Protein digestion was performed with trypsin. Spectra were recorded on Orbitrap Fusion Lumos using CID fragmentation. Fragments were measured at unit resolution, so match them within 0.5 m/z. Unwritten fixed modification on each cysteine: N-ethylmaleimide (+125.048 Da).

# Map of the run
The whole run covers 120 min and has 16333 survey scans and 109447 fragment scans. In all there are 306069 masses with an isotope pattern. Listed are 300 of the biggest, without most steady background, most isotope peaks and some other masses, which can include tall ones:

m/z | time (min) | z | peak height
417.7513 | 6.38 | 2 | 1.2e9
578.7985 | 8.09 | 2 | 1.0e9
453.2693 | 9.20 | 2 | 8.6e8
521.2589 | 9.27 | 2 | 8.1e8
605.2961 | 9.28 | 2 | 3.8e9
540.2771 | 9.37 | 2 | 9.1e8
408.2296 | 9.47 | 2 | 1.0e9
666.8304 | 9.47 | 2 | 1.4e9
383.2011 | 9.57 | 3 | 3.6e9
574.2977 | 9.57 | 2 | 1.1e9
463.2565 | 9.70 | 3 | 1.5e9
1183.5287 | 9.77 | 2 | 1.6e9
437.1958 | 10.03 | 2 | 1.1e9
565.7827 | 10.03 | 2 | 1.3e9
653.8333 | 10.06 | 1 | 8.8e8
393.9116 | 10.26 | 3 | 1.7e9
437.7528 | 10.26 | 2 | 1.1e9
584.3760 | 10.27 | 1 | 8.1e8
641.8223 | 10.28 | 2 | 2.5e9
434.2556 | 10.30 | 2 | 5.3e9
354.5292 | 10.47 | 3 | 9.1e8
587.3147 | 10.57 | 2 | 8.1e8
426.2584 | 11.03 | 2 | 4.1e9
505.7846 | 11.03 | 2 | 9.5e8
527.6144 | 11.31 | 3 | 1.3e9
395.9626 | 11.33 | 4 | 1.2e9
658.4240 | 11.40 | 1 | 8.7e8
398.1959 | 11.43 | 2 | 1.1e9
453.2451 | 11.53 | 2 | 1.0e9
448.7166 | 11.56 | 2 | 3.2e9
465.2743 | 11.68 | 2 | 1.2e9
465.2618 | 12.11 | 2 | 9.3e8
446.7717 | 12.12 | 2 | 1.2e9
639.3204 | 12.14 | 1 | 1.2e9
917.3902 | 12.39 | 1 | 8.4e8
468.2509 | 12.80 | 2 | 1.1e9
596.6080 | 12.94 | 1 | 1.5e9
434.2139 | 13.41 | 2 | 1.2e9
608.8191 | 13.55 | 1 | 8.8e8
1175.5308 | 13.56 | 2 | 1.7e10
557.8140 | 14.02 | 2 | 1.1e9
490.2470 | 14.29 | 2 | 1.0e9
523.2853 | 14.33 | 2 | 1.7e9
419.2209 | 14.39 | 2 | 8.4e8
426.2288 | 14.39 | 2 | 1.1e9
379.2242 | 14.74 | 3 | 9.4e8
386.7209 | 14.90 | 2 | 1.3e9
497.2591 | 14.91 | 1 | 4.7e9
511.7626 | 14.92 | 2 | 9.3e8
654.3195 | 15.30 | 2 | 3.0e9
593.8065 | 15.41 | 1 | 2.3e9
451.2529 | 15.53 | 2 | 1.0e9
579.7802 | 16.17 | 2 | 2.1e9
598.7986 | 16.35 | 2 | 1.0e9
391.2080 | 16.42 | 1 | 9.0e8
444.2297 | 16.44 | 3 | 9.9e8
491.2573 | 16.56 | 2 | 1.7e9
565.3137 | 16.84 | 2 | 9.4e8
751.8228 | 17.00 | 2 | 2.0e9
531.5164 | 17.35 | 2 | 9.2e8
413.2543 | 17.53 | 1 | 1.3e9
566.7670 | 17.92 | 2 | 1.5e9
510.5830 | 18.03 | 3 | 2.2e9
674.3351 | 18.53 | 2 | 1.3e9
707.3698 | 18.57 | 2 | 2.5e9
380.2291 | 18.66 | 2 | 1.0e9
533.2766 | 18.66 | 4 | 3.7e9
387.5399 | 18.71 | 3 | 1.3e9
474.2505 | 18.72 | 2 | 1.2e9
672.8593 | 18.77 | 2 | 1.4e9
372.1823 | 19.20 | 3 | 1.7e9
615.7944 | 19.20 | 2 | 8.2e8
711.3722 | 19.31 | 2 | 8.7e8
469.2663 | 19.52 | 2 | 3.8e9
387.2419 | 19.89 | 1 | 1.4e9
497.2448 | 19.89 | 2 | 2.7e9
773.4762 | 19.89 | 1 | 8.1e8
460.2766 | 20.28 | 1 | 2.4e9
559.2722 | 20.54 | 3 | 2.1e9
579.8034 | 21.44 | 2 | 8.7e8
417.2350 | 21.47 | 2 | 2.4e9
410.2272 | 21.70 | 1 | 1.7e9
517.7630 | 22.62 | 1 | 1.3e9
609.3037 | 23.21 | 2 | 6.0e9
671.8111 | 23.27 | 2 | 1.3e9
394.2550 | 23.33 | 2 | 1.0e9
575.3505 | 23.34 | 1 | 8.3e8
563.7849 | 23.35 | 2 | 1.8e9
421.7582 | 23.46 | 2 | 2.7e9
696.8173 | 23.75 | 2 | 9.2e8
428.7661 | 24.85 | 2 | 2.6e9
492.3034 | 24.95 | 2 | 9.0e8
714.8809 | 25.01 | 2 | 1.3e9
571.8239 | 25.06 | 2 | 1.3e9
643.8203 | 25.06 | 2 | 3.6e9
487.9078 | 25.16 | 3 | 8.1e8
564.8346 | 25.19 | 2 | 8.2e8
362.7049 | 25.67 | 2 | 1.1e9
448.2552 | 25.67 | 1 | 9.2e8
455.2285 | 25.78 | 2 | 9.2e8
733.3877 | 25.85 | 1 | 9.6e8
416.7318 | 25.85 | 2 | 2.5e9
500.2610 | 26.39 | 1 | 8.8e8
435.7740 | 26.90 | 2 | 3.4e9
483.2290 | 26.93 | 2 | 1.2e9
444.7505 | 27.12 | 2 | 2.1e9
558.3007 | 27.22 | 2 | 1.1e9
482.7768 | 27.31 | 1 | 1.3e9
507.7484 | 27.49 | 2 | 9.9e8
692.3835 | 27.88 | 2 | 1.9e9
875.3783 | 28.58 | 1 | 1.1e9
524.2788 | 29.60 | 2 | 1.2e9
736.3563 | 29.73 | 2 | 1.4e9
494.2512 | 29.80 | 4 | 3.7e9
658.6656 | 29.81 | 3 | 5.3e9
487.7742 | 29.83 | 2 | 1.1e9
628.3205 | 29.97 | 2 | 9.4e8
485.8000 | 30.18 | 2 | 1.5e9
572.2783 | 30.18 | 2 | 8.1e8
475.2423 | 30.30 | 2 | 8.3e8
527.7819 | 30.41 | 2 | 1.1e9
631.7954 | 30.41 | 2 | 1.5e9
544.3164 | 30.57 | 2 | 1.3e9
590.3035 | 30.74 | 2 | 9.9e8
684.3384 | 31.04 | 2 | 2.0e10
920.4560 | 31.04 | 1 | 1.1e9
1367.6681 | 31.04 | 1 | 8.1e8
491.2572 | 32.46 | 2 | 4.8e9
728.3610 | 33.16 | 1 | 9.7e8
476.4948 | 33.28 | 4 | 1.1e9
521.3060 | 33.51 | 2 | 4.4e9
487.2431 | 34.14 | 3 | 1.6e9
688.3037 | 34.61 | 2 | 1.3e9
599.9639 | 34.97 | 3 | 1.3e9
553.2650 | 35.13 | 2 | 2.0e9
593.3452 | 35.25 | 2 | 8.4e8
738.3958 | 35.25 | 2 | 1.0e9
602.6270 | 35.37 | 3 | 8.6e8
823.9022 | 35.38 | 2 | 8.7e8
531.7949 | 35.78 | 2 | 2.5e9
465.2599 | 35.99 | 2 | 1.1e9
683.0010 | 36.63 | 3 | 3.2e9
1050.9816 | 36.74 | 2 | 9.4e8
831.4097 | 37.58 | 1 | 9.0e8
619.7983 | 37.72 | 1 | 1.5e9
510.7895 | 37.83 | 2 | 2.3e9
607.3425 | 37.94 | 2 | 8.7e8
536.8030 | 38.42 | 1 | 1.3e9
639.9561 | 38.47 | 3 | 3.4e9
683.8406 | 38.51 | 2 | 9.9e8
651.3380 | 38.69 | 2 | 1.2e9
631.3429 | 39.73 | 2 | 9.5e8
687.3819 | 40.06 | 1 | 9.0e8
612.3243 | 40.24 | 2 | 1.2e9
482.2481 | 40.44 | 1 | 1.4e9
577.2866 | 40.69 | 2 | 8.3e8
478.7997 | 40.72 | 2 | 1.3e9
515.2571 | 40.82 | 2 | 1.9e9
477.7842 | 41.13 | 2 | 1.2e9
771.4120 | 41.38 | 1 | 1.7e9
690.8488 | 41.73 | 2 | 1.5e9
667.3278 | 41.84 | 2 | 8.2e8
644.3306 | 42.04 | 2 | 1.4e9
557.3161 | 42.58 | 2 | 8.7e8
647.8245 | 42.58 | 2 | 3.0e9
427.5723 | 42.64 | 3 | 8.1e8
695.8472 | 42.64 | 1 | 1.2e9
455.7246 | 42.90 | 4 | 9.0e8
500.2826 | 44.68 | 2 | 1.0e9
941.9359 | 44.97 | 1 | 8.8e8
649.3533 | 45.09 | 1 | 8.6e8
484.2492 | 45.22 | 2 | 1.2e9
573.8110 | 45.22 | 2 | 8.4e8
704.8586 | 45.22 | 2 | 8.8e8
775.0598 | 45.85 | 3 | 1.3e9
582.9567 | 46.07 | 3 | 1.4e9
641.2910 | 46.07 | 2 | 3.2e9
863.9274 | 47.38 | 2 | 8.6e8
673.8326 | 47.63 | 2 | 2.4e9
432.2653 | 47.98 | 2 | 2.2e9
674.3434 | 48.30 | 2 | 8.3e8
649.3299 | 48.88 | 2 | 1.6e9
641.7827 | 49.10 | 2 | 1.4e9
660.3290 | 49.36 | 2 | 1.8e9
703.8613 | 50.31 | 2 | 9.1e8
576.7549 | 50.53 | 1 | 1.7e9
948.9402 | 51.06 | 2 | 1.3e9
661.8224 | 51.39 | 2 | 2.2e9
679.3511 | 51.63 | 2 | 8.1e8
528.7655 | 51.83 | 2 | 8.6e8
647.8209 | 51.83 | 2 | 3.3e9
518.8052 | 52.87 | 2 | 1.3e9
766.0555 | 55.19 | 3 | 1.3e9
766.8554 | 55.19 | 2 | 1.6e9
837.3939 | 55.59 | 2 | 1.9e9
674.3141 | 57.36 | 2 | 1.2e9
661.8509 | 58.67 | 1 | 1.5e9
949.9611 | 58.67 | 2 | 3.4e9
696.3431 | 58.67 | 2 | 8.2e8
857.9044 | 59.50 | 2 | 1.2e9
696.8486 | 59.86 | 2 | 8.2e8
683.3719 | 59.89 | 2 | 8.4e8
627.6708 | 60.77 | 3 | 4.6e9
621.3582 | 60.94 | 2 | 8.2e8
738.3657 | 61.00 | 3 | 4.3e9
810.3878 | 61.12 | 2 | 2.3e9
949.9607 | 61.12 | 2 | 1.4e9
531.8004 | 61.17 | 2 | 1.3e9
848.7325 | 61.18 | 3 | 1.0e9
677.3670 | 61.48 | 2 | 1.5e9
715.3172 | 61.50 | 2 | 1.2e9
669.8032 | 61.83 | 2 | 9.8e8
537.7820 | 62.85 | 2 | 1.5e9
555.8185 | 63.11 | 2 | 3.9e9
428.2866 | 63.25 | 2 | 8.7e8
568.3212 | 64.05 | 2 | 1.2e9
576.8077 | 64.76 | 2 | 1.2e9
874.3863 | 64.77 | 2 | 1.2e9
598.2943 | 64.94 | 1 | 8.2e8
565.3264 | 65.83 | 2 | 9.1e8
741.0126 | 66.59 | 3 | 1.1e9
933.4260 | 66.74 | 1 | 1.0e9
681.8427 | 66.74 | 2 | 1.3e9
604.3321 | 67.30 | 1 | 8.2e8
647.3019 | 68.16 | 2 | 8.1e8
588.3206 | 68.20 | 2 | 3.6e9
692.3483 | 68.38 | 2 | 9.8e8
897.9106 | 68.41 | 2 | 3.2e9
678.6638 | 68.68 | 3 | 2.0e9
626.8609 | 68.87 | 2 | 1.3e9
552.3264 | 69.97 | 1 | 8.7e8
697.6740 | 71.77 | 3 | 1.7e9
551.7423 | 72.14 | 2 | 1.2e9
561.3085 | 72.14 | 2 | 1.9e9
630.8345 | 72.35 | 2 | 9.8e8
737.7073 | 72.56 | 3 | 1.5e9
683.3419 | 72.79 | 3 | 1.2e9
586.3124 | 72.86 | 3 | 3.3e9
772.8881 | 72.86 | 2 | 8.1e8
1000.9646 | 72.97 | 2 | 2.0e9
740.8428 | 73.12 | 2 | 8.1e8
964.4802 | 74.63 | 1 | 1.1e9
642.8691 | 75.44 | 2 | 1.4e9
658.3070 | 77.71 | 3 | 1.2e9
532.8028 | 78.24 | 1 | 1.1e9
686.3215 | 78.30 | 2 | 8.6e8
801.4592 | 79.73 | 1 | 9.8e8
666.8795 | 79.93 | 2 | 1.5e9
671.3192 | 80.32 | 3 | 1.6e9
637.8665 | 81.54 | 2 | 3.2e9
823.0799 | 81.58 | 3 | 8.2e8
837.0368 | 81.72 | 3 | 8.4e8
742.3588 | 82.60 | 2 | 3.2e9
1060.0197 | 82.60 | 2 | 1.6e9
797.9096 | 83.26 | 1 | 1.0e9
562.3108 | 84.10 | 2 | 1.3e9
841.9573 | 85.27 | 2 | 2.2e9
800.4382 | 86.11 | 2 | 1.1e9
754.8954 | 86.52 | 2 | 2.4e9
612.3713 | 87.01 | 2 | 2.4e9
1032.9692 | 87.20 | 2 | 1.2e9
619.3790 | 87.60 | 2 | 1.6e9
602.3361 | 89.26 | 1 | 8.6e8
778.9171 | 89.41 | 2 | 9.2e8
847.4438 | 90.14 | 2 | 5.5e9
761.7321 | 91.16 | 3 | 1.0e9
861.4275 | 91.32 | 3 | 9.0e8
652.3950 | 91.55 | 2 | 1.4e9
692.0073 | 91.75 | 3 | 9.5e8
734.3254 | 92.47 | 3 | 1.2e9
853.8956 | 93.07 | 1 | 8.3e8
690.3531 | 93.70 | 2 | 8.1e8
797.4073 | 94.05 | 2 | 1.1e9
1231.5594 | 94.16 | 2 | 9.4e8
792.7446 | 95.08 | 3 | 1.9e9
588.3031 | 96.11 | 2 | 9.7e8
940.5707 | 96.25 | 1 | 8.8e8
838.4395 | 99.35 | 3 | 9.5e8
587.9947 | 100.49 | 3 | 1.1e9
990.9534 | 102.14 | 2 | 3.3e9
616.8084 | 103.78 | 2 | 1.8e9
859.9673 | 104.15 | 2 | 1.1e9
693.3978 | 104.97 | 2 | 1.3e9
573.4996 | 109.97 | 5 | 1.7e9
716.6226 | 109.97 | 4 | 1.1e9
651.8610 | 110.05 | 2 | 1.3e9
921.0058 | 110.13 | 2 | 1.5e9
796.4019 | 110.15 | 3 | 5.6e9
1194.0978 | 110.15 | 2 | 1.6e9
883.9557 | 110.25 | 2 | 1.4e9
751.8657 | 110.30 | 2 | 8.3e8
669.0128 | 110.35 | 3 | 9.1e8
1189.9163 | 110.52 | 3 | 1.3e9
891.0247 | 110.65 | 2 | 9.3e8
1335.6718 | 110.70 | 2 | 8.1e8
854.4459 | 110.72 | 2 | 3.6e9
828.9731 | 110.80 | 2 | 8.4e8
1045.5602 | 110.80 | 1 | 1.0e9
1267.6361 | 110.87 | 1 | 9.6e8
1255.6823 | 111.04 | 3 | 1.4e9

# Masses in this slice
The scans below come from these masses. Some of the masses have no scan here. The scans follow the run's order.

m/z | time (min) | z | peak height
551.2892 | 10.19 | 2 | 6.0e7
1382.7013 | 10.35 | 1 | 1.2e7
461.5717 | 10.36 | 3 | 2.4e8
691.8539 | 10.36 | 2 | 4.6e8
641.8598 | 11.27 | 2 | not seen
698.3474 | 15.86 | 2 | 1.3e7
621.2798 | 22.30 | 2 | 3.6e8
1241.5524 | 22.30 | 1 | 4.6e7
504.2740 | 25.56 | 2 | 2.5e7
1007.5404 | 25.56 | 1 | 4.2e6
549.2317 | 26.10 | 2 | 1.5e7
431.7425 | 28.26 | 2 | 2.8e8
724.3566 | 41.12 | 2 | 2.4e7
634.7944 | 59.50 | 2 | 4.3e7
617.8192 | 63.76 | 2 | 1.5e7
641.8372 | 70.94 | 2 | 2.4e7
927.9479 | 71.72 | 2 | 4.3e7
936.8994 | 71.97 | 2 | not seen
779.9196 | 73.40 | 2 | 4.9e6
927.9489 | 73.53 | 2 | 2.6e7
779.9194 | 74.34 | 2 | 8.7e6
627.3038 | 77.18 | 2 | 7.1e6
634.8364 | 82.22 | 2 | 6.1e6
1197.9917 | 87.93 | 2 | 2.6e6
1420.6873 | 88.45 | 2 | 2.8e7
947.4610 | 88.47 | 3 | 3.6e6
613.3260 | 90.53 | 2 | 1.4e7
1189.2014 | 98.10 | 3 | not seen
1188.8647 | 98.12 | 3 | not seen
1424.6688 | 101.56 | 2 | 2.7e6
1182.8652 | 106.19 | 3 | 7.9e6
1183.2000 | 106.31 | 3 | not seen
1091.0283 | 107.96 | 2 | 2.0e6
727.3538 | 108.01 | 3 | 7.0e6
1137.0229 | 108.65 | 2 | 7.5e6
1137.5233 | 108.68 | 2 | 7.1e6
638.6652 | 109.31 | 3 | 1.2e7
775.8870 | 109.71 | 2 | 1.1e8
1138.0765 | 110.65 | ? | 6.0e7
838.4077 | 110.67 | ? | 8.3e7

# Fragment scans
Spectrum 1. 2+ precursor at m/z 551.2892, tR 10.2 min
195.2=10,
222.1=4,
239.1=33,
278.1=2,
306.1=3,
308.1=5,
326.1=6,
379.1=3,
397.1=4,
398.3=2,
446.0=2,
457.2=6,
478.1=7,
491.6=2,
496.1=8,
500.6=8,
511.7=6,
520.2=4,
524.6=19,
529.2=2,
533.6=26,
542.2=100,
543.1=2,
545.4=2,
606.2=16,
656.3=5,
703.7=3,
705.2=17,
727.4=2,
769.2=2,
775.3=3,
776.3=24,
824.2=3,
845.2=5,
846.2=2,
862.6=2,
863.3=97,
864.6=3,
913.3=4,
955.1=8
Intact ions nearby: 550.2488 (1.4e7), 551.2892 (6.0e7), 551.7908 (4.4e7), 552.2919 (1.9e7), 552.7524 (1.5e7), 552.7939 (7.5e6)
Ions assigned: y6 606.2, y7 +V 705.2, y8 +A 776.3, y9 +S 863.3, y10++ +H 500.6, b2 +TH 239.1, b3 +S 326.1, b4 +A 397.1, b5 +V 496.1, y9-H2O 845.2, b3-H2O 308.1, b4-H2O 379.1, b9-H2O 824.2, prec-H2O++ 542.2
ID: THSAVGASMLK 0.99

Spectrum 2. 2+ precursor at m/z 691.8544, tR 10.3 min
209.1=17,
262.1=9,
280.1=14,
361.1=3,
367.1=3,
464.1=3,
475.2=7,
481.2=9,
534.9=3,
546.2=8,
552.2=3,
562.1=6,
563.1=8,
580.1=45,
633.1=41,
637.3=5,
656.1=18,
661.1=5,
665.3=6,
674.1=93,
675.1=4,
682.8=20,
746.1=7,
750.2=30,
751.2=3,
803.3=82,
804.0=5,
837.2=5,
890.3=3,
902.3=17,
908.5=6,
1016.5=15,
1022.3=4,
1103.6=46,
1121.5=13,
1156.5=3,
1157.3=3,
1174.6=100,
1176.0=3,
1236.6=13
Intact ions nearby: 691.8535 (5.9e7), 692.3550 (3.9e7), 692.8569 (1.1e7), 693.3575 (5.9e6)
Ions assigned: y2 +DK 262.1, y3 +V 361.1, y4 +N 475.2, y5 +A 546.2, y6 +S 633.1, y8 +GI 803.3, y9 +V 902.3, y10 +N 1016.5, y11 +S 1103.6, y12 +A 1174.6, y13++ +H 656.1, b2 +AH 209.1, b3 +A 280.1, b4 +S 367.1, b5 +N 481.2, b6 +V 580.1, b7 +G 637.3, b8 +I 750.2, b10 +SA 908.5, b11 +N 1022.3, b12 +V 1121.5, b13 +D 1236.6, y12-H2O 1156.5, b5-NH3 464.1, b6-H2O 562.1, b6-NH3 563.1, b10-H2O 890.3, prec-H2O++ 682.8, b8 13C 751.2, y12-H2O 13C 1157.3
ID: AHASNVGISANVDK 0.99

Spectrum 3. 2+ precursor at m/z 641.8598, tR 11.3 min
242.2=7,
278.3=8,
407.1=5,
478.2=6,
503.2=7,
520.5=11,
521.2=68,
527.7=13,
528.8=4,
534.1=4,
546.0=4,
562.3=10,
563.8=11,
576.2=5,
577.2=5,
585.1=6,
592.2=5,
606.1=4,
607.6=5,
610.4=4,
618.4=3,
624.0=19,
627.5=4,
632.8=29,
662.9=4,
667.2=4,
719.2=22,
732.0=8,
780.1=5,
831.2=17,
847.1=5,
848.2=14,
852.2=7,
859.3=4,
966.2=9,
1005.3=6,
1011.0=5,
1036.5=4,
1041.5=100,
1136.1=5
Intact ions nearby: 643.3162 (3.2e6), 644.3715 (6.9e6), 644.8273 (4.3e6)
Ions assigned: y4 503.2, y7 +VND 831.2, y9 +PL 1041.5, y9++ 521.2, b2 +LK 242.2, b5-NH3 534.1, prec-H2O++ 632.8
ID: LKPLVNDEQAR 0.90

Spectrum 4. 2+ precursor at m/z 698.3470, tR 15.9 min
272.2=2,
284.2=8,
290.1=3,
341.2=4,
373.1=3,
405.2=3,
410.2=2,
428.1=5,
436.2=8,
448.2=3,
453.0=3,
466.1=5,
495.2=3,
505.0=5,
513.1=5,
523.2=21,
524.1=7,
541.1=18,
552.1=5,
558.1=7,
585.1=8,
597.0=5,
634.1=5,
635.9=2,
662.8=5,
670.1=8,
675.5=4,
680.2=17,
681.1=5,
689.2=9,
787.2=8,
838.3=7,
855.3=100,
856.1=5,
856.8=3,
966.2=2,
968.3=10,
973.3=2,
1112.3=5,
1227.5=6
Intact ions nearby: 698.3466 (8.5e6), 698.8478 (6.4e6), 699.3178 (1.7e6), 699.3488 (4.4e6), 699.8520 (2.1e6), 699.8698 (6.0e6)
Ions assigned: y2 +PR 272.2, y3 +T 373.1, y5 +GQ 558.1, y8 +PAE 855.3, y9 +L 968.3, y11 +GS 1112.3, y12 +D 1227.5, b3 +PAD 284.2, b4 +G 341.2, b5 +S 428.1, b6 +L 541.1, b5-H2O 410.2, b6-H2O 523.2, a6 513.1, prec-H2O++ 689.2, y8 13C 856.1
ID: PADGSLPAEGQTPR 0.99

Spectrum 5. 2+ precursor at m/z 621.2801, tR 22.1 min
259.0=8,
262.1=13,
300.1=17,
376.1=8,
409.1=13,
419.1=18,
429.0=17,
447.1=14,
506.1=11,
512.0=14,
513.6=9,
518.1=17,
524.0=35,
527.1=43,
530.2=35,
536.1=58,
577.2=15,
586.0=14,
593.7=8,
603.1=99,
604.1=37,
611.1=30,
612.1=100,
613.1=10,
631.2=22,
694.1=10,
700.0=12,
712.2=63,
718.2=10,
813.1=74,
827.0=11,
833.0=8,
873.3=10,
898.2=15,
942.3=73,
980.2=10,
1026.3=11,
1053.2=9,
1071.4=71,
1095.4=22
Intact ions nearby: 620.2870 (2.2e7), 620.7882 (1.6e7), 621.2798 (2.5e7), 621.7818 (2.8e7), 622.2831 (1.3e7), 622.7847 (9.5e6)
Ions assigned: y2 +DK 262.1, y3 +F 409.1, y4 +D 524.0, y5 +S 611.1, y6 +T 712.2, y7 +T 813.1, y8 +E 942.3, y9 +E 1071.4, y9++ 536.1, b3 +GIE 300.1, b4 +E 429.0, b5 +T 530.2, b6 +T 631.2, b7 +S 718.2, b8 +D 833.0, b9 +F 980.2, b10 +D 1095.4, y4-H2O 506.1, y6-H2O 694.1, prec-H2O++ 612.1
ID: GIEETTSDFDK 0.99

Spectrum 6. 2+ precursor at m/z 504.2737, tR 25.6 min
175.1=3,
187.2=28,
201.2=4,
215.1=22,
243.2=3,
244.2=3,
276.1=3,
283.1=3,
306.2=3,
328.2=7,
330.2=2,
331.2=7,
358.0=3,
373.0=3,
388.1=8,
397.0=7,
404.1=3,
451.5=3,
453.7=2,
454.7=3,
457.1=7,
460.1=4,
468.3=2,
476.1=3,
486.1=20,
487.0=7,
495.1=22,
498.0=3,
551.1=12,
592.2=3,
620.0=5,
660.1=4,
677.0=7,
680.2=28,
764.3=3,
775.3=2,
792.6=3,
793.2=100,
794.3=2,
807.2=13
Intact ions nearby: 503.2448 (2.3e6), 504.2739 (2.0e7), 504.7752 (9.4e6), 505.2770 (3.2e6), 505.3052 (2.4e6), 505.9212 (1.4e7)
Ions assigned: y2 +PK 244.2, y3 +S 331.2, y4 +G 388.1, y5 +Y 551.1, y5++ 276.1, y6 +E 680.2, y7 +L 793.2, b2 +TL 215.1, b3 +L 328.2, b4 +E 457.1, b7 +YGS 764.3, y7-H2O 775.3, a2 187.2, a5 592.2, prec-H2O++ 495.1, y7 13C 794.3
ID: TLLEYGSPK 0.99

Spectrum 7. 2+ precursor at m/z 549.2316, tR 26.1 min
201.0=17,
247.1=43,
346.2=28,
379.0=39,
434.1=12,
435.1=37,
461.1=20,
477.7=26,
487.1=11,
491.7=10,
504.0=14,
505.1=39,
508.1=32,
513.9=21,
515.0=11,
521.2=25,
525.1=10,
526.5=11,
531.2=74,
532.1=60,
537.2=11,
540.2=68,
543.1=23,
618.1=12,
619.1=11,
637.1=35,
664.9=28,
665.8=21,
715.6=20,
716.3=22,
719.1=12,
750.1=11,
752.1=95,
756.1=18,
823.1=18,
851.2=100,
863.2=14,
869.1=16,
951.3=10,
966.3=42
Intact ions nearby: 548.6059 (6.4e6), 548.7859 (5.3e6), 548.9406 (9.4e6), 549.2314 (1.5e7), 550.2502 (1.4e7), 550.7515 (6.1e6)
Ions assigned: y3 +GFR 379.0, y4 +E 508.1, y5 +E 637.1, y6 +D 752.1, y7 +V 851.2, y8 +D 966.3, b2 +MD 247.1, b3 +V 346.2, b4 +D 461.1, b6 +EE 719.1, prec-H2O++ 540.2
ID: MDVDEEGFR 0.99

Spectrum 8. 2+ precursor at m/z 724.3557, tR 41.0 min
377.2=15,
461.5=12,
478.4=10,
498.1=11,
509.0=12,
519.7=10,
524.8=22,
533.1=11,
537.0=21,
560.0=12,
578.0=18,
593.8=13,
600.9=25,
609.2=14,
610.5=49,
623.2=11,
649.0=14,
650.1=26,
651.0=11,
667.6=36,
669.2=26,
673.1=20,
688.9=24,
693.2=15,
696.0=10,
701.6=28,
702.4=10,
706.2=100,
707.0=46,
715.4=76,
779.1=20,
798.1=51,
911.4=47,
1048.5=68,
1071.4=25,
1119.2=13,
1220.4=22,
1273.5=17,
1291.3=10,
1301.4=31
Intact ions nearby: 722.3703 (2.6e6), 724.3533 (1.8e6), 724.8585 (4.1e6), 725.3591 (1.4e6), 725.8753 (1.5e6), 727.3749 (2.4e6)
Ions assigned: y3 +TEK 377.2, y5 +YE 669.2, y6 +E 798.1, y7 +I 911.4, y8 +H 1048.5, y8++ 524.8, y9 +A 1119.2, y9++ 560.0, y10 +T 1220.4, y10++ 610.5, y11++ +N 667.6, b5 537.0, b6 +I 650.1, b7 +E 779.1, b9 +YE 1071.4, b11 +TE 1301.4, a5 509.0, a11 1273.5, prec-H2O++ 715.4, b6 13C 651.0
ID: INTAHIEYETEK 0.99

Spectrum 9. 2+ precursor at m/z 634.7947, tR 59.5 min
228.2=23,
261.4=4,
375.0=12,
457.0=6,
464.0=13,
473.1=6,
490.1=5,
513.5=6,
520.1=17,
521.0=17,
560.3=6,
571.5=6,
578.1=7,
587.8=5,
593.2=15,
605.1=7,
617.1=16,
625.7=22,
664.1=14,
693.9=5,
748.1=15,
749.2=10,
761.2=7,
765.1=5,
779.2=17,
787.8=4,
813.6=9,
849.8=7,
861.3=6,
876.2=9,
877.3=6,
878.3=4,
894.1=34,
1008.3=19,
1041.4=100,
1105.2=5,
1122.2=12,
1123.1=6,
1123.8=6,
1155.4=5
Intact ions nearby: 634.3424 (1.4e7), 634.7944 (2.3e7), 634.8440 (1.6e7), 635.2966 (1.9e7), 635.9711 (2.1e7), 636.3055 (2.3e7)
Ions assigned: y4 464.0, y5 +E 593.2, y6 +A 664.1, y7 +D 779.2, y8 +D 894.1, y9 +F 1041.4, y9++ 521.0, y10 +N 1155.4, y10++ 578.1, b3 +LNF 375.0, b4 +D 490.1, b5 +D 605.1, b10 1122.2, y7-H2O 761.2, y8-H2O 876.2, b4-NH3 473.1, b10-NH3 1105.2, b2 or y2-H2O 228.2, prec-H2O++ 625.7, b10 13C 1123.1
ID: LNFDDAESMVK 0.99

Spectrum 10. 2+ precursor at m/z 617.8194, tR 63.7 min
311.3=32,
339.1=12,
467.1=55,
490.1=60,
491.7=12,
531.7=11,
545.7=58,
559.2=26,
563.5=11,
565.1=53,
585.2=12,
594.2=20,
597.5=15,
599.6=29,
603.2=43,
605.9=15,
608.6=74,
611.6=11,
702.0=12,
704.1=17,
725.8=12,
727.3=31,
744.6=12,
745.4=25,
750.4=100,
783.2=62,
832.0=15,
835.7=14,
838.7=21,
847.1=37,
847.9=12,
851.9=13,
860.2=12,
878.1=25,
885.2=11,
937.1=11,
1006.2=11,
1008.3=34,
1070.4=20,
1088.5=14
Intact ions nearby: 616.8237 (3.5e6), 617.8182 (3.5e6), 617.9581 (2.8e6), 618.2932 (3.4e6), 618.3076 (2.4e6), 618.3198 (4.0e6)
Ions assigned: y4 490.1, y5 +I 603.2, y6 +F 750.4, b7 745.4, b8 +D 860.2, b10 +EV 1088.5, y5-H2O 585.2, b4-H2O 339.1, b5-H2O 467.1, b7-H2O 727.3, b10-H2O 1070.4, prec-H2O++ 608.6
ID: EGGLQFIDEVK 0.99

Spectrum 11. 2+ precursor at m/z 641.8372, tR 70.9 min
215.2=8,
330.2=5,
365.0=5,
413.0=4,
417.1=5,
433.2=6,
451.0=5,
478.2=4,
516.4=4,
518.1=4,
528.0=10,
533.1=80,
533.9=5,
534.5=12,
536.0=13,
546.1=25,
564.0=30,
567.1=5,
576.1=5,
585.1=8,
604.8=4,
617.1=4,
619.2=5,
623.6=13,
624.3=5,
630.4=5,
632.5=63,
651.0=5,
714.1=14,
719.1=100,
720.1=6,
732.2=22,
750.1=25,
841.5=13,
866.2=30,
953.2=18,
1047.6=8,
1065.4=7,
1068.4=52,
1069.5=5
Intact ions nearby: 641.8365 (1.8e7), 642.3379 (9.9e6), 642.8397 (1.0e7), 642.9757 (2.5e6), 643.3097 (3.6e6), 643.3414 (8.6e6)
Ions assigned: y3 +FAK 365.0, y5 +PA 533.1, y7 +SV 719.1, y8 +F 866.2, y9 +S 953.2, y10 +D 1068.4, y10++ 534.5, y11++ +T 585.1, b2 +IT 215.2, b3 +D 330.2, b4 +S 417.1, b5 +F 564.0, b6 +S 651.0, b7 +V 750.1, b10 +PAF 1065.4, b5-H2O 546.1, b7-H2O 732.2, a5 536.0, y7 13C 720.1, y10 13C 1069.5
ID: ITDSFSVPAFAK 0.99

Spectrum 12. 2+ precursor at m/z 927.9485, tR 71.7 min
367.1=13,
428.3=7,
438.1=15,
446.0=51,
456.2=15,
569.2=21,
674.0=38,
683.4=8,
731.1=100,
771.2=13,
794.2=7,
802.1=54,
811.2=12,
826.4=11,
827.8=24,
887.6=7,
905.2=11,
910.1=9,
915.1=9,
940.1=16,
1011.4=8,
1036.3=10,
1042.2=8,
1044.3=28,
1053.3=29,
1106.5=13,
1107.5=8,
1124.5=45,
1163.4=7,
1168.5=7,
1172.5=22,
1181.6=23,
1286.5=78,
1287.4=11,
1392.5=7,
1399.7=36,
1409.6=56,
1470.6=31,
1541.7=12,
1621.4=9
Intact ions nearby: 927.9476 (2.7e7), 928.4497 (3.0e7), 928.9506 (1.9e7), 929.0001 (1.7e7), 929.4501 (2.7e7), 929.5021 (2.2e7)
Ions assigned: y4 446.0, y5 +C 674.0, y6 +G 731.1, y7 +A 802.1, y8 +L 915.1, y9 +E 1044.3, y10 +Q 1172.5, y11 +N 1286.5, y12 +I 1399.7, y13 +A 1470.6, y14 +A 1541.7, y14++ 771.2, y15++ +I 827.8, b5 456.2, b6 +I 569.2, b7 +N 683.4, b8 +Q 811.2, b9 +E 940.1, b10 +L 1053.3, b11 +A 1124.5, b12 +G 1181.6, b13 +C 1409.6, b15 +PD 1621.4, b4-H2O 367.1, b5-H2O 438.1, b8-NH3 794.2, b10-NH3 1036.3, b11-H2O 1106.5, b12-H2O 1163.4, b13-NH3 1392.5, y11 13C 1287.4
ID: EAIAAINQELAGCPDSK 0.99

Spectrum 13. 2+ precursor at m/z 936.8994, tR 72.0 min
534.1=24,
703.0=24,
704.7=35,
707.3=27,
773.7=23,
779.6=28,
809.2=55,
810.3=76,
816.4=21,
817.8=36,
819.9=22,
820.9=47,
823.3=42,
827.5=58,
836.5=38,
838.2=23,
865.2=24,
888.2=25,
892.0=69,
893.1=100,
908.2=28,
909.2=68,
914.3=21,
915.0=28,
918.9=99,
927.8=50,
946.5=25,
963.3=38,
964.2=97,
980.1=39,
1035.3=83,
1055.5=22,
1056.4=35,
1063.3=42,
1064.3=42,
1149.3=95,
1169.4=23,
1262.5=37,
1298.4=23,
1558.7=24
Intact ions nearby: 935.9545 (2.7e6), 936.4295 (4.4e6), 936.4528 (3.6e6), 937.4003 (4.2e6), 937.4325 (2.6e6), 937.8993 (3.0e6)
Ions assigned: y5 534.1, y7 +CM 893.1, y8 +A 964.2, y9 +A 1035.3, y10 +N 1149.3, y11 +L 1262.5, b7 838.2, b8 +A 909.2, b9 +A 980.1, b6-NH3 707.3, prec-H2O++ 927.8
ID: AFYNDLNAACMDNTGK 0.90

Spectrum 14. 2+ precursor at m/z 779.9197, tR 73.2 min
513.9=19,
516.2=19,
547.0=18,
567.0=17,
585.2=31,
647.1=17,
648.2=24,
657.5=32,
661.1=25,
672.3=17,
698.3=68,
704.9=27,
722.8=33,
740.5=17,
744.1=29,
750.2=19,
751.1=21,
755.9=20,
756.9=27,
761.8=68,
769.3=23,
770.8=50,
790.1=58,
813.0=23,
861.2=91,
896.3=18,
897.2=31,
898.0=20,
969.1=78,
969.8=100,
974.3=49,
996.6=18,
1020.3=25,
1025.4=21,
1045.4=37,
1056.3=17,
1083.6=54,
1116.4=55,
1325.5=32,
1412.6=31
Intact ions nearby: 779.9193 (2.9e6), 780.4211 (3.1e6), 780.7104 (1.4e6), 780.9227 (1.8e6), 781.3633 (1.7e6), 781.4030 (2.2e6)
Ions assigned: y5 547.0, y6 +N 661.1, y7 +E 790.1, y8 +A 861.2, y9 +I 974.3, y10 +A 1045.4, y11 +A 1116.4, b6 585.2, b7 +I 698.3, b8 +A 769.3, b13 1325.5, b14 +S 1412.6, prec-H2O++ 770.8
ID: TELVAAIAENAEISK 0.99

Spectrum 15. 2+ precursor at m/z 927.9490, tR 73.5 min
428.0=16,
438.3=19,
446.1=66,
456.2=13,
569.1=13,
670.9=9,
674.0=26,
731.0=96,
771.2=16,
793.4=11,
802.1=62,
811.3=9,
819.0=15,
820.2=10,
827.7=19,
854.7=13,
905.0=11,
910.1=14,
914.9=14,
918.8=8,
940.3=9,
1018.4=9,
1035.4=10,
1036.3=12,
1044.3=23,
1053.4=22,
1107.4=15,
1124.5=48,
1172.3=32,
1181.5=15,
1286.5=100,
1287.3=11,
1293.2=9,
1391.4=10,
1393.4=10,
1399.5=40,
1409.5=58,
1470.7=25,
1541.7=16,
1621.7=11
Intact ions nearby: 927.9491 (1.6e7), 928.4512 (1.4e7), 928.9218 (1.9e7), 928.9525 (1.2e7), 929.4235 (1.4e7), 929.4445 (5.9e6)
Same precursor as scan 12, but 2 min later. The peaks in common include scan 12's y9, y10, y11, y12, y13, y14, y14++ and y15++.
Ions assigned: y4 446.1, y5 +C 674.0, y6 +G 731.0, y7 +A 802.1, y9 +EL 1044.3, y10 +Q 1172.3, y11 +N 1286.5, y12 +I 1399.5, y13 +A 1470.7, y14 +A 1541.7, y14++ 771.2, y15++ +I 827.7, b5 456.2, b6 +I 569.1, b8 +NQ 811.3, b9 +E 940.3, b10 +L 1053.4, b11 +A 1124.5, b12 +G 1181.5, b13 +C 1409.5, b15 +PD 1621.7, b5-H2O 438.3, b10-H2O 1035.4, b10-NH3 1036.3, b11-NH3 1107.4, b13-H2O 1391.4, a5 or y4-H2O 428.0, prec-H2O++ 918.8, y11 13C 1287.3
ID: EAIAAINQELAGCPDSK 0.99

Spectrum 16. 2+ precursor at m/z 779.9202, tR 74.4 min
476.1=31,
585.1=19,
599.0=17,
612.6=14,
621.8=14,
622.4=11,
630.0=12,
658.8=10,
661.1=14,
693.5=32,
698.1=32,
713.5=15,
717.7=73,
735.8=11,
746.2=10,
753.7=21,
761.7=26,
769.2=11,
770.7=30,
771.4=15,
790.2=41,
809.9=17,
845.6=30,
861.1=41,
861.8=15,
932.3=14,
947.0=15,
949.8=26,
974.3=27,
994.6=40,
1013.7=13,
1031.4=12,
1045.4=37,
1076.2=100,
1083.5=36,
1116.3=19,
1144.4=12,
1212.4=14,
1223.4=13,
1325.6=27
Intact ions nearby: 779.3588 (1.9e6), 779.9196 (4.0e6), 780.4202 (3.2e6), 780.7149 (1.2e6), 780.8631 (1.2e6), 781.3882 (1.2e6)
The same precursor as scan 14. Shared peaks include scan 14's b8, b13, y6, y7, y8, y9, y10 and y11.
Ions assigned: y4 476.1, y6 +NA 661.1, y7 +E 790.2, y8 +A 861.1, y9 +I 974.3, y10 +A 1045.4, y11 +A 1116.3, b6 585.1, b7 +I 698.1, b8 +A 769.2, b11 +ENA 1083.5, b12 +E 1212.4, b13 +I 1325.6, prec-H2O++ 770.7
ID: TELVAAIAENAEISK 0.99

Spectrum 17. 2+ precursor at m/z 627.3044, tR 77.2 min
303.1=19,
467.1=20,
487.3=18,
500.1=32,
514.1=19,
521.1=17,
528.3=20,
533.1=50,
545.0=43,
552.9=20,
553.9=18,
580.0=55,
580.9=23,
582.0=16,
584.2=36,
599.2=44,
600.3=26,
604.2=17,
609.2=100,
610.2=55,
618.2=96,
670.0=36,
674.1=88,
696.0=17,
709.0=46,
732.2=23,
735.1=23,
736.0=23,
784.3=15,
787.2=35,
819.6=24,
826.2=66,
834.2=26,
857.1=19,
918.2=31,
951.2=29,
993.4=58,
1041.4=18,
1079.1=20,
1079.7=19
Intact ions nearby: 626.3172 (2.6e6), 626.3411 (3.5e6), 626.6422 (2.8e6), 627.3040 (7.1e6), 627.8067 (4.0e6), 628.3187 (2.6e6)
Ions assigned: y2 +QR 303.1, y4 +EL 545.0, y5 +E 674.1, y6 +I 787.2, y7 +M 918.2, y8++ +F 533.1, y9++ +M 599.2, b4 467.1, b5 +I 580.0, b6 +E 709.0, b8 +EL 951.2, prec-H2O++ 618.2, b5 13C 580.9
ID: GMFMIEELQR 0.99

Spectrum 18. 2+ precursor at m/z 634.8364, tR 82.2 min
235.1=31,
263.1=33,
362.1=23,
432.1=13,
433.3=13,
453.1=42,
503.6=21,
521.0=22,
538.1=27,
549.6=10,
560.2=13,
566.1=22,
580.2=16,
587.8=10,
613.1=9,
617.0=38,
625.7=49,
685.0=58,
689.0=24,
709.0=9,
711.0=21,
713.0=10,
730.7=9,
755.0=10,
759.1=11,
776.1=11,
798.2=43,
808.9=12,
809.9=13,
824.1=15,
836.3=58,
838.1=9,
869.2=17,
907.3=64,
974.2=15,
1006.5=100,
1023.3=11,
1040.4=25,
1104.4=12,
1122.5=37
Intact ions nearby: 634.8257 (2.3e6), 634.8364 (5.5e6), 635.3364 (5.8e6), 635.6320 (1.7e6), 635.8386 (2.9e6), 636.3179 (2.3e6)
Ions assigned: y3 +WVK 432.1, y4 +Q 560.2, y6 +FE 836.3, y7 +A 907.3, y8 +V 1006.5, y8++ 503.6, b2 +YV 263.1, b3 +V 362.1, b5 +AF 580.2, b8 +EQW 1023.3, b9 +V 1122.5, b9-H2O 1104.4, a2 235.1, prec-H2O++ 625.7
ID: YVVAFEQWVK 0.99

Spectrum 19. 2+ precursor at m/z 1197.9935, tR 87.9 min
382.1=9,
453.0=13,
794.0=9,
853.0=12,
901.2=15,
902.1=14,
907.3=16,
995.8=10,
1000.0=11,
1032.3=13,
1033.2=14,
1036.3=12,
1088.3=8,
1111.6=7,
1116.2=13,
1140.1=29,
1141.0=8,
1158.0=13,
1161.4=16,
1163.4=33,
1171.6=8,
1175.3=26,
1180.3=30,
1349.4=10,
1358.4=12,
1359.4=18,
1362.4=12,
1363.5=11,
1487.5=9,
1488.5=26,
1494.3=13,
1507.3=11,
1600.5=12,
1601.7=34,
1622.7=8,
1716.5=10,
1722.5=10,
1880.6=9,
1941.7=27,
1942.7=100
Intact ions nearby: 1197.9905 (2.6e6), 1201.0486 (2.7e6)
Ions assigned: y8 901.2, y9 +M 1032.3, y11 +YY 1358.4, y12 +E 1487.5, y13 +I 1600.5, y16 +PED 1941.7, y19++ +HEA 1140.1, b3 +N(deam)HE 382.1, b4 +A 453.0, b7 +PED 794.0, b8 +I 907.3, b9 +E 1036.3, b11 +YY 1362.4, b11 13C 1363.5
ID: N(deam)HEAPEDIEYYMCGPGPMSK isolated at M+1 0.85

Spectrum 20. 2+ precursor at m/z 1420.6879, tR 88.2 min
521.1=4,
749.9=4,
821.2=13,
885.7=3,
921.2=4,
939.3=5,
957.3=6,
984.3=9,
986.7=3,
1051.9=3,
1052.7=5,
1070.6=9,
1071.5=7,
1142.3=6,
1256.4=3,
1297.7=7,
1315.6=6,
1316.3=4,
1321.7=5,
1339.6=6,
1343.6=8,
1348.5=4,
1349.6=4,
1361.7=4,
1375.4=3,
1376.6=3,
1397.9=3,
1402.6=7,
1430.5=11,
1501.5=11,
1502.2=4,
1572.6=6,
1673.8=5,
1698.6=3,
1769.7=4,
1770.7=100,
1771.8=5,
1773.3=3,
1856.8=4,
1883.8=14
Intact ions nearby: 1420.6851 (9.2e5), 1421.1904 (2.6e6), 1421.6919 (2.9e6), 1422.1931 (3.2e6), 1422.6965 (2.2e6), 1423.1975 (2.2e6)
Ions assigned: y4 521.1, y7 +AND 821.2, y8 +Y 984.3, y10 +AS 1142.3, y11 +N 1256.4, y12 +S 1343.6, y13 +S 1430.5, y14 +A 1501.5, y15 +A 1572.6, y16 +T 1673.8, y17 +P 1770.7, y17++ 885.7, y18 +L 1883.8, b10 957.3, b11 +L 1070.6, b14 +PTA 1339.6, b18 1698.6, b19 +A 1769.7, b20 +S 1856.8, b10-H2O 939.3, b14-H2O 1321.7, y17 13C 1771.8
ID: IADGVIATSELPTAASSNASYANDAFQR 0.99

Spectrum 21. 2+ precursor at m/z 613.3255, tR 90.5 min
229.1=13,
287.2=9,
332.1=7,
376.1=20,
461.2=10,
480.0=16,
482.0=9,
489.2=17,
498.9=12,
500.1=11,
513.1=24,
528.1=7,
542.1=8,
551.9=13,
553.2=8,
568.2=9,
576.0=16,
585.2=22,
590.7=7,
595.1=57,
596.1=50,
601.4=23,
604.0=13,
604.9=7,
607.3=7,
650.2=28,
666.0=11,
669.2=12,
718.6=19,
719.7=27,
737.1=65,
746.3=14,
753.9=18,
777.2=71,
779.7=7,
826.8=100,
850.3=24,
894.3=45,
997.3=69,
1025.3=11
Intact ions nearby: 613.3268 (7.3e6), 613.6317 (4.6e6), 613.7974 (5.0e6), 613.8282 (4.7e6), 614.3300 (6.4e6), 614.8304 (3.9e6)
Ions assigned: y4 480.0, y6 +GI 650.2, y7 +S 737.1, y8 +L 850.3, y9 +F 997.3, b2 +VE 229.1, b3 +F 376.1, b4 +L 489.2, b5 +S 576.0, b7 +GI 746.3, a4 461.2, prec-H2O++ 604.0
ID: VEFLSGIFEGK 0.99

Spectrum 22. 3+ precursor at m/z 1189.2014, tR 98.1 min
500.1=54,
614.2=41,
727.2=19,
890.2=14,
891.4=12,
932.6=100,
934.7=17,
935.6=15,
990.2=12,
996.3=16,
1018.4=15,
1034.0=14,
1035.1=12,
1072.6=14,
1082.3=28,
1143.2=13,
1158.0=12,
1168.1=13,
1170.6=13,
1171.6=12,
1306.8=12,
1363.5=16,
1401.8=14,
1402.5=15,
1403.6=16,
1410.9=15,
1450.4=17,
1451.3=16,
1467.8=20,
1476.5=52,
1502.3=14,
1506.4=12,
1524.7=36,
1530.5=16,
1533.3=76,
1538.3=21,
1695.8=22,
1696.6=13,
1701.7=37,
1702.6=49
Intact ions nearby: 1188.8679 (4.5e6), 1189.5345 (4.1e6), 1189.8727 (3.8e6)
Ions assigned: y4 500.1, y5 +N 614.2, y6 +L 727.2, y7 +Y 890.2, y11 1363.5, y12 +S 1450.4, y15 +GTS 1695.8, y17++ +PA 932.6, y19++ +GN 1018.4, y21++ +GA 1082.3, b17++ 934.7, y12 13C 1451.3, y15 13C 1696.6
ID: IYVDAVINHM(ox)CGAGNPAGTSSTCGSYLNPNNR isolated at M+3 0.65 / IYVDAVINHMCGSGNPAGTSSTCGSYLNPNNR isolated at M+3 0.20

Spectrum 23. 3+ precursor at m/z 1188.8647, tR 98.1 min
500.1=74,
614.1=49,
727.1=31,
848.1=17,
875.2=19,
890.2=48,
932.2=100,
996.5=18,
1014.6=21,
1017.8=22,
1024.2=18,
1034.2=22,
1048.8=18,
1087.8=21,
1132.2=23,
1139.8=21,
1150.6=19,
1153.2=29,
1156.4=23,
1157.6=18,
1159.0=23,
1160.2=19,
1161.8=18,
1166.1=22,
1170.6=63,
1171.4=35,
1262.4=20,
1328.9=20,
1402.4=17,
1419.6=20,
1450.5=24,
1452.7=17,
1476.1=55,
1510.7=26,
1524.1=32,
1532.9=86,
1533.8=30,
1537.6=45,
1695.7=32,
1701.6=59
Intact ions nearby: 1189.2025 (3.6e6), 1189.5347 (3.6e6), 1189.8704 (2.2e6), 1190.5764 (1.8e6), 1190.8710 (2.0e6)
Ions assigned: y4 500.1, y5 +N 614.1, y6 +L 727.1, y7 +Y 890.2, y9 +GS 1034.2, y10 +C 1262.4, y12 +ST 1450.5, y13 +S 1537.6, y15 +GT 1695.7, y15++ 848.1, y17++ +PA 932.2, y19++ +GN 1017.8, b13-H2O 1510.7, y31+++ or b22++ 1150.6, y24-H2O++ or b25-NH3++ 1328.9
ID: IYVDAVINHM(ox)CGAGNPAGTSSTCGSYLNPNNR isolated at M+2 0.50 / IYVDAVINHMCGSGNPAGTSSTCGSYLNPNNR isolated at M+2 0.40

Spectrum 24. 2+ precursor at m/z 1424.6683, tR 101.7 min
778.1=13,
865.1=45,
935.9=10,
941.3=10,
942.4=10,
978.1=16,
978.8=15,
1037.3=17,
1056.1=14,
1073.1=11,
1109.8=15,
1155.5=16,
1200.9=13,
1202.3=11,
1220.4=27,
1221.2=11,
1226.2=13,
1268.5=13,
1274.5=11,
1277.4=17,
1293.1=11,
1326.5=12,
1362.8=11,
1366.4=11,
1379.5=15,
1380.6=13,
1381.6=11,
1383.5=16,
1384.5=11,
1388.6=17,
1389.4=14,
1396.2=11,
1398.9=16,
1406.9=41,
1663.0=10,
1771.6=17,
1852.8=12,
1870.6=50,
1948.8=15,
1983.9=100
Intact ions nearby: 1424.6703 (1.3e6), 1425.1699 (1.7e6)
Ions assigned: y7 778.1, y8 +S 865.1, y9 +I 978.1, b9 1056.1, b10 +V 1155.5, b11 +L 1268.5, b12 +D 1383.5, b16 1771.6, b17 +V 1870.6, b17++ 935.9, b18 +I 1983.9, b12-NH3 1366.4, b17-H2O 1852.8, b12 13C 1384.5
ID: TIVFNTNHEVLDGTETVISAGSCTTN 0.90

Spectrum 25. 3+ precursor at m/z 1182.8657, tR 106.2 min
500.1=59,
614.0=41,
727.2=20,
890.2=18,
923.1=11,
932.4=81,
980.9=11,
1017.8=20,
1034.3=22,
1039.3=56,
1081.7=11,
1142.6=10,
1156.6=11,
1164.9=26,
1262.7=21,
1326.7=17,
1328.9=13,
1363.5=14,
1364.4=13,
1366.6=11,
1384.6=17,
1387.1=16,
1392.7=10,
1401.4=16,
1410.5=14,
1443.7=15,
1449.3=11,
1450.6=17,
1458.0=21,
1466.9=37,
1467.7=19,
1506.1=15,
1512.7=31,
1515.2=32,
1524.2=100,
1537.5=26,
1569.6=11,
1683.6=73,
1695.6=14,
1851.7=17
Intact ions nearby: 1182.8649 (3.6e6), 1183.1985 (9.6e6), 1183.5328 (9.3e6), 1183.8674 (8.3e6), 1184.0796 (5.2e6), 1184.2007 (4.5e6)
Ions assigned: y4 500.1, y5 +N 614.0, y6 +L 727.2, y7 +Y 890.2, y9 +GS 1034.3, y11 +TC 1363.5, y12 +S 1450.6, y13 +S 1537.5, y15 +GT 1695.6, y17++ +PA 932.4, y19++ +GN 1017.8, y21++ +GA 1081.7, y25++ 1387.1, y26++ +I 1443.7, b10 1156.6, b11 +C 1384.6, b13 +GA 1512.7, b14 +G 1569.6, b15 +N 1683.6, b17 +PA 1851.7, b25++ 1328.9, b26++ +Y 1410.5, b27++ +L 1466.9, b28++ +N 1524.2, b11-H2O 1366.6, b26-H2O++ 1401.4, b27-H2O++ 1458.0, b28-H2O++ 1515.2, y18-NH3++ or y18-H2O++ 980.9, y11 13C 1364.4
ID: IYVDAVINHMCGAGNPAGTSSTCGSYLNPNNR 0.99

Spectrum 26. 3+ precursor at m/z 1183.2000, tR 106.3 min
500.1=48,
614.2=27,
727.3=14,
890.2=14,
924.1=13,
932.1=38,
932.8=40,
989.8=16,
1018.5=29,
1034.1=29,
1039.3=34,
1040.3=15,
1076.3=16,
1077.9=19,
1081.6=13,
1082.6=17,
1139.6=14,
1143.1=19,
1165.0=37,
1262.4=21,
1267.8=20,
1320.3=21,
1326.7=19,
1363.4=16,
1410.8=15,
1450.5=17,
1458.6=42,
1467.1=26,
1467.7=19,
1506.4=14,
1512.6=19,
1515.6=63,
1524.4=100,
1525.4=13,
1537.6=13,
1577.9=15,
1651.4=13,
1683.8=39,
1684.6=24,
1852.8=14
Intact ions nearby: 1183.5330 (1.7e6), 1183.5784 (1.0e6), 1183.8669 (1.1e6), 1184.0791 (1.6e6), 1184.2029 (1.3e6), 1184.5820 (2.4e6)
Ions assigned: y4 500.1, y5 +N 614.2, y6 +L 727.3, y7 +Y 890.2, y10 +CGS 1262.4, y11 +T 1363.4, y12 +S 1450.5, y13 +S 1537.6, y17++ 932.8, b13 1512.6, b15 +GN 1683.8, b22++ 1143.1, b26++ 1410.8, b27++ +L 1467.1, b28++ +N 1524.4, y18++ or y27-H2O+++ 989.8, b25-H2O++ or b25-NH3++ 1320.3, b27-NH3++ or b27-H2O++ 1458.6, b28-NH3++ or b28-H2O++ 1515.6
ID: IYVDAVINHMCGAGNPAGTSSTCGSYLNPNNR isolated at M+1 0.90

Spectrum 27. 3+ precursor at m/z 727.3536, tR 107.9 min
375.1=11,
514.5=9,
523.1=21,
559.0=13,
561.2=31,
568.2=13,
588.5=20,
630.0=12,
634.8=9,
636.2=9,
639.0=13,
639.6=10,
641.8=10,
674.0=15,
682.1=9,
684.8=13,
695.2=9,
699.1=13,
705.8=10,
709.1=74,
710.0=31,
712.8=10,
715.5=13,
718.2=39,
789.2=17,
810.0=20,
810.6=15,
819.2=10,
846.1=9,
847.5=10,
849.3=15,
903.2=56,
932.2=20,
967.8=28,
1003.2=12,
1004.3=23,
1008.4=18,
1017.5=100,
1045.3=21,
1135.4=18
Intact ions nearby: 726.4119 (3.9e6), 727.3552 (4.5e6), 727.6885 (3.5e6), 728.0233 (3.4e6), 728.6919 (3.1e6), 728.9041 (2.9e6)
Ions assigned: y3 +EVK 375.1, y4 +W 561.2, y6 +DI 789.2, y8 +TN 1004.3, y9 +M 1135.4, y9++ 568.2, y13++ 810.0, b6 819.2, b7 +L 932.2, b8 +L 1045.3, b8++ 523.1, b9++ +M 588.5, b10++ +T 639.0, b15++ 967.8, b16++ +V 1017.5, b16-H2O++ 1008.4, y7 or b14++ 903.2
ID: YHNFQELLMTNDIWEVK 0.99

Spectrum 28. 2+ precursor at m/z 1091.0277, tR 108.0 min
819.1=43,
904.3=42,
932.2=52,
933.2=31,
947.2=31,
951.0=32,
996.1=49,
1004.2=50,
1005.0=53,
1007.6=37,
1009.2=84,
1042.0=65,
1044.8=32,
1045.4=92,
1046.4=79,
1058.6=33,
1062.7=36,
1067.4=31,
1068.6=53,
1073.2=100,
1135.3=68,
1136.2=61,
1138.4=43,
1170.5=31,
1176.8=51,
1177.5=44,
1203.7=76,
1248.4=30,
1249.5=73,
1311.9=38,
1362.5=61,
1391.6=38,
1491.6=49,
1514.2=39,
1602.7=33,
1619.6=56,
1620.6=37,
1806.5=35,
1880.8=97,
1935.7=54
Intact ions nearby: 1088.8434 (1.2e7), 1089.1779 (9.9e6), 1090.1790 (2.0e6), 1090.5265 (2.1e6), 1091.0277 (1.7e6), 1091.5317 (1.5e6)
Compared with scan 27, the neutral mass is about 1.00 Da heavier. The peaks in common include that scan's b6, b7 and b8.
Ions assigned: y7 904.3, y8 +T 1005.0, y10 +LM 1249.5, y11 +L 1362.5, y12 +E 1491.6, y13 +Q 1619.6, y15 +NF 1880.8, b6 819.1, b7 +L 932.2, b8 +L 1045.4, b14 1806.5, b15 +E 1935.7, b7 13C 933.2
ID: YHNFQELLMTN(deam)DIWEVK 0.80 / YHNFQELLMTNDIWEVK isolated at M+1 0.05

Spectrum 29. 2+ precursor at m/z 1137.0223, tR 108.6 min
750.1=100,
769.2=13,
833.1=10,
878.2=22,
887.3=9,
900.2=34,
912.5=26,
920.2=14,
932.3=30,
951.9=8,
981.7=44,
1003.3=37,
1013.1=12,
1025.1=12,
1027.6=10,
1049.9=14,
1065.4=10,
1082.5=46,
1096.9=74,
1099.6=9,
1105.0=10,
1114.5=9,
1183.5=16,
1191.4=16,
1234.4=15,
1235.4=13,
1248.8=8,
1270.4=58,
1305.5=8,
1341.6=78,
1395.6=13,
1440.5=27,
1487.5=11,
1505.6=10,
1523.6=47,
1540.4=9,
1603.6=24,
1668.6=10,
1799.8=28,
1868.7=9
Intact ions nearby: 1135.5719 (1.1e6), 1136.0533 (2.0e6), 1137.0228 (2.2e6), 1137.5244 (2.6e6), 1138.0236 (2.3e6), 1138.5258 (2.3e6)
Ions assigned: y5 750.1, y6 +Q 878.2, y7 +F 1025.1, y8 +G 1082.5, y9 +T 1183.5, y10 +S 1270.4, y11 +A 1341.6, y12 +V 1440.5, y13 +Y 1603.6, y15 +PV 1799.8, y15++ 900.2, y16++ +Y 981.7, b6 833.1, b7 +V 932.3, b8 +A 1003.3, b10 +ST 1191.4, b12 +GF 1395.6, b13 +Q 1523.6, y8-NH3 1065.4, b13-H2O 1505.6
ID: FYYPVYVASTGFQPSCYR 0.99

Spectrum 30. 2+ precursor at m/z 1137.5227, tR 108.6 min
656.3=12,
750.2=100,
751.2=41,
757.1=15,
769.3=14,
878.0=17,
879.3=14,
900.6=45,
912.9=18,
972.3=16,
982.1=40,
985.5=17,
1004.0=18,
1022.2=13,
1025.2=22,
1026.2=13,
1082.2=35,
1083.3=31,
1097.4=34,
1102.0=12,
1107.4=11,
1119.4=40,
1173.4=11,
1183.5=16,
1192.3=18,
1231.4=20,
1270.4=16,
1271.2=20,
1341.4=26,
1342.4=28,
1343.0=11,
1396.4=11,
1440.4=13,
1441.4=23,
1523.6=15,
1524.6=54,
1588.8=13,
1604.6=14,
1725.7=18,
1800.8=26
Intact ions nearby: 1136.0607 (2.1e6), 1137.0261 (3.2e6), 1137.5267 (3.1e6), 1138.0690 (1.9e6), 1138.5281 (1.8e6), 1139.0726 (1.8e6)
Ions assigned: y5 750.2, y6 +Q 878.0, y7 +F 1025.2, y8 +G 1082.2, y9 +T 1183.5, y10 +S 1270.4, y11 +A 1341.4, y12 +V 1440.4, y15++ +PVY 900.6, y16++ +Y 982.1, b13 1523.6, b8-H2O 985.5, b10-H2O 1173.4, y5 13C 751.2, y7 13C 1026.2
ID: FYYPVYVASTGFQPSCYR isolated at M+1 0.99

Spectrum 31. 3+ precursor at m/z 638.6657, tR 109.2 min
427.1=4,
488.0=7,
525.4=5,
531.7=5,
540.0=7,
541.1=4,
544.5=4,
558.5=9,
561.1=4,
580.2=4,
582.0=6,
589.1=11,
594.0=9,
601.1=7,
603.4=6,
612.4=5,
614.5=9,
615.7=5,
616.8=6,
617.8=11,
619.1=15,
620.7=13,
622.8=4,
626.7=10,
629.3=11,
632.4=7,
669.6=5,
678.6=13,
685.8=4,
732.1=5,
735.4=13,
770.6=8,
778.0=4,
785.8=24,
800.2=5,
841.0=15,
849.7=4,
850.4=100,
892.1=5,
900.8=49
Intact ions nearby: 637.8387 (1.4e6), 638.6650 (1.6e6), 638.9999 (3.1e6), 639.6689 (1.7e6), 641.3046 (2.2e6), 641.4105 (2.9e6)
Ions assigned: y4 488.0, y5 +M 619.1, y6 +I 732.1, y10++ 614.5, y11++ +Q 678.6, y12++ +L 735.4, y13++ +T 785.8, y14++ +E 850.4, y15++ +T 900.8, b4-H2O 427.1, b7-NH3 800.2
ID: ITETLQMDHLIMEALR 0.99

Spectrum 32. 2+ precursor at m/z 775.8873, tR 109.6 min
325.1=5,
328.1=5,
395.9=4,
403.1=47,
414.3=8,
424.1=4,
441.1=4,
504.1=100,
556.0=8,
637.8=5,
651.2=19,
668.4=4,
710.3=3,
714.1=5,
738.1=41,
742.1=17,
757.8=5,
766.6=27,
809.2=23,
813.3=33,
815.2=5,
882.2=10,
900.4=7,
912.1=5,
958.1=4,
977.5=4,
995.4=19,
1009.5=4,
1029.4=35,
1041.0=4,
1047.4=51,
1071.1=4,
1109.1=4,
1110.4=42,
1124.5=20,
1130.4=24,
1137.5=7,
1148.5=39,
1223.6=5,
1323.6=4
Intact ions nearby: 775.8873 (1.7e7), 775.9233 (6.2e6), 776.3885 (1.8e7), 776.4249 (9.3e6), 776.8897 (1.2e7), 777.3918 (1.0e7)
Ions assigned: y3 +PMR 403.1, y4 +T 504.1, y5 +F 651.2, y6 +S 738.1, y7 +A 809.2, y8 +W 995.4, y9 +E 1124.5, b3 +VDI 328.1, b5 +VE 556.0, b6 +W 742.1, b7 +A 813.3, b8 +S 900.4, b9 +F 1047.4, b10 +T 1148.5, b8-H2O 882.2, b9-H2O 1029.4, b10-H2O 1130.4, prec-H2O++ 766.6
ID: VDIVEWASFTPMR 0.99

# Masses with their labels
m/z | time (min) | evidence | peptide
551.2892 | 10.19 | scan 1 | THSAVGASMLK
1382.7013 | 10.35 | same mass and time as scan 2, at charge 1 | AHASNVGISANVDK
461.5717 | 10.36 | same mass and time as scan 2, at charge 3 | AHASNVGISANVDK
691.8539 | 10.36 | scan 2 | AHASNVGISANVDK
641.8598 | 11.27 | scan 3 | LKPLVNDEQAR
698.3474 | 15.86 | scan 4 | PADGSLPAEGQTPR
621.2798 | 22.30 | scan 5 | GIEETTSDFDK
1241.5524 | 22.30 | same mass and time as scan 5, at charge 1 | GIEETTSDFDK
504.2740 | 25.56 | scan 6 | TLLEYGSPK
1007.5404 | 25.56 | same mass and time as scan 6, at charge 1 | TLLEYGSPK
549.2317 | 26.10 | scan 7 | MDVDEEGFR
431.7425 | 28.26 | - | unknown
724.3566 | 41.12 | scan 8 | INTAHIEYETEK
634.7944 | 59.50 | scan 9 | LNFDDAESMVK
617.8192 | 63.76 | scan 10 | EGGLQFIDEVK
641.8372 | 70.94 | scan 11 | ITDSFSVPAFAK
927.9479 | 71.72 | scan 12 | EAIAAINQELAGCPDSK
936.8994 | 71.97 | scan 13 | AFYNDLNAACMDNTGK
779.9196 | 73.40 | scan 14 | TELVAAIAENAEISK
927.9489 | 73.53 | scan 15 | EAIAAINQELAGCPDSK
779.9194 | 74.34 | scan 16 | TELVAAIAENAEISK
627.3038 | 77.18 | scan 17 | GMFMIEELQR
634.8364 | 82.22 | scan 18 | YVVAFEQWVK
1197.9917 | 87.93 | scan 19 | N(deam)HEAPEDIEYYMCGPGPMSK isolated at M+1
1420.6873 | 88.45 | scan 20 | IADGVIATSELPTAASSNASYANDAFQR
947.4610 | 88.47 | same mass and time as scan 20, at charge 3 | IADGVIATSELPTAASSNASYANDAFQR
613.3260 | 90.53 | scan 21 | VEFLSGIFEGK
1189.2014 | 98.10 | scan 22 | IYVDAVINHM(ox)CGAGNPAGTSSTCGSYLNPNNR isolated at M+3 (uncertain)
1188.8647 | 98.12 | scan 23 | IYVDAVINHM(ox)CGAGNPAGTSSTCGSYLNPNNR isolated at M+2 (only a guess)
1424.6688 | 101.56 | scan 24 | TIVFNTNHEVLDGTETVISAGSCTTN
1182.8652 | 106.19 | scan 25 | IYVDAVINHMCGAGNPAGTSSTCGSYLNPNNR
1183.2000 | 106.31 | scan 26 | IYVDAVINHMCGAGNPAGTSSTCGSYLNPNNR isolated at M+1
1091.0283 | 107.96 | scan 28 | YHNFQELLMTN(deam)DIWEVK (uncertain)
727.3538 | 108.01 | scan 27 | YHNFQELLMTNDIWEVK
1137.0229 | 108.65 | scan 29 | FYYPVYVASTGFQPSCYR
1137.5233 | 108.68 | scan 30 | FYYPVYVASTGFQPSCYR isolated at M+1
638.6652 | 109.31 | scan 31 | ITETLQMDHLIMEALR
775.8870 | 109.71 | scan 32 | VDIVEWASFTPMR
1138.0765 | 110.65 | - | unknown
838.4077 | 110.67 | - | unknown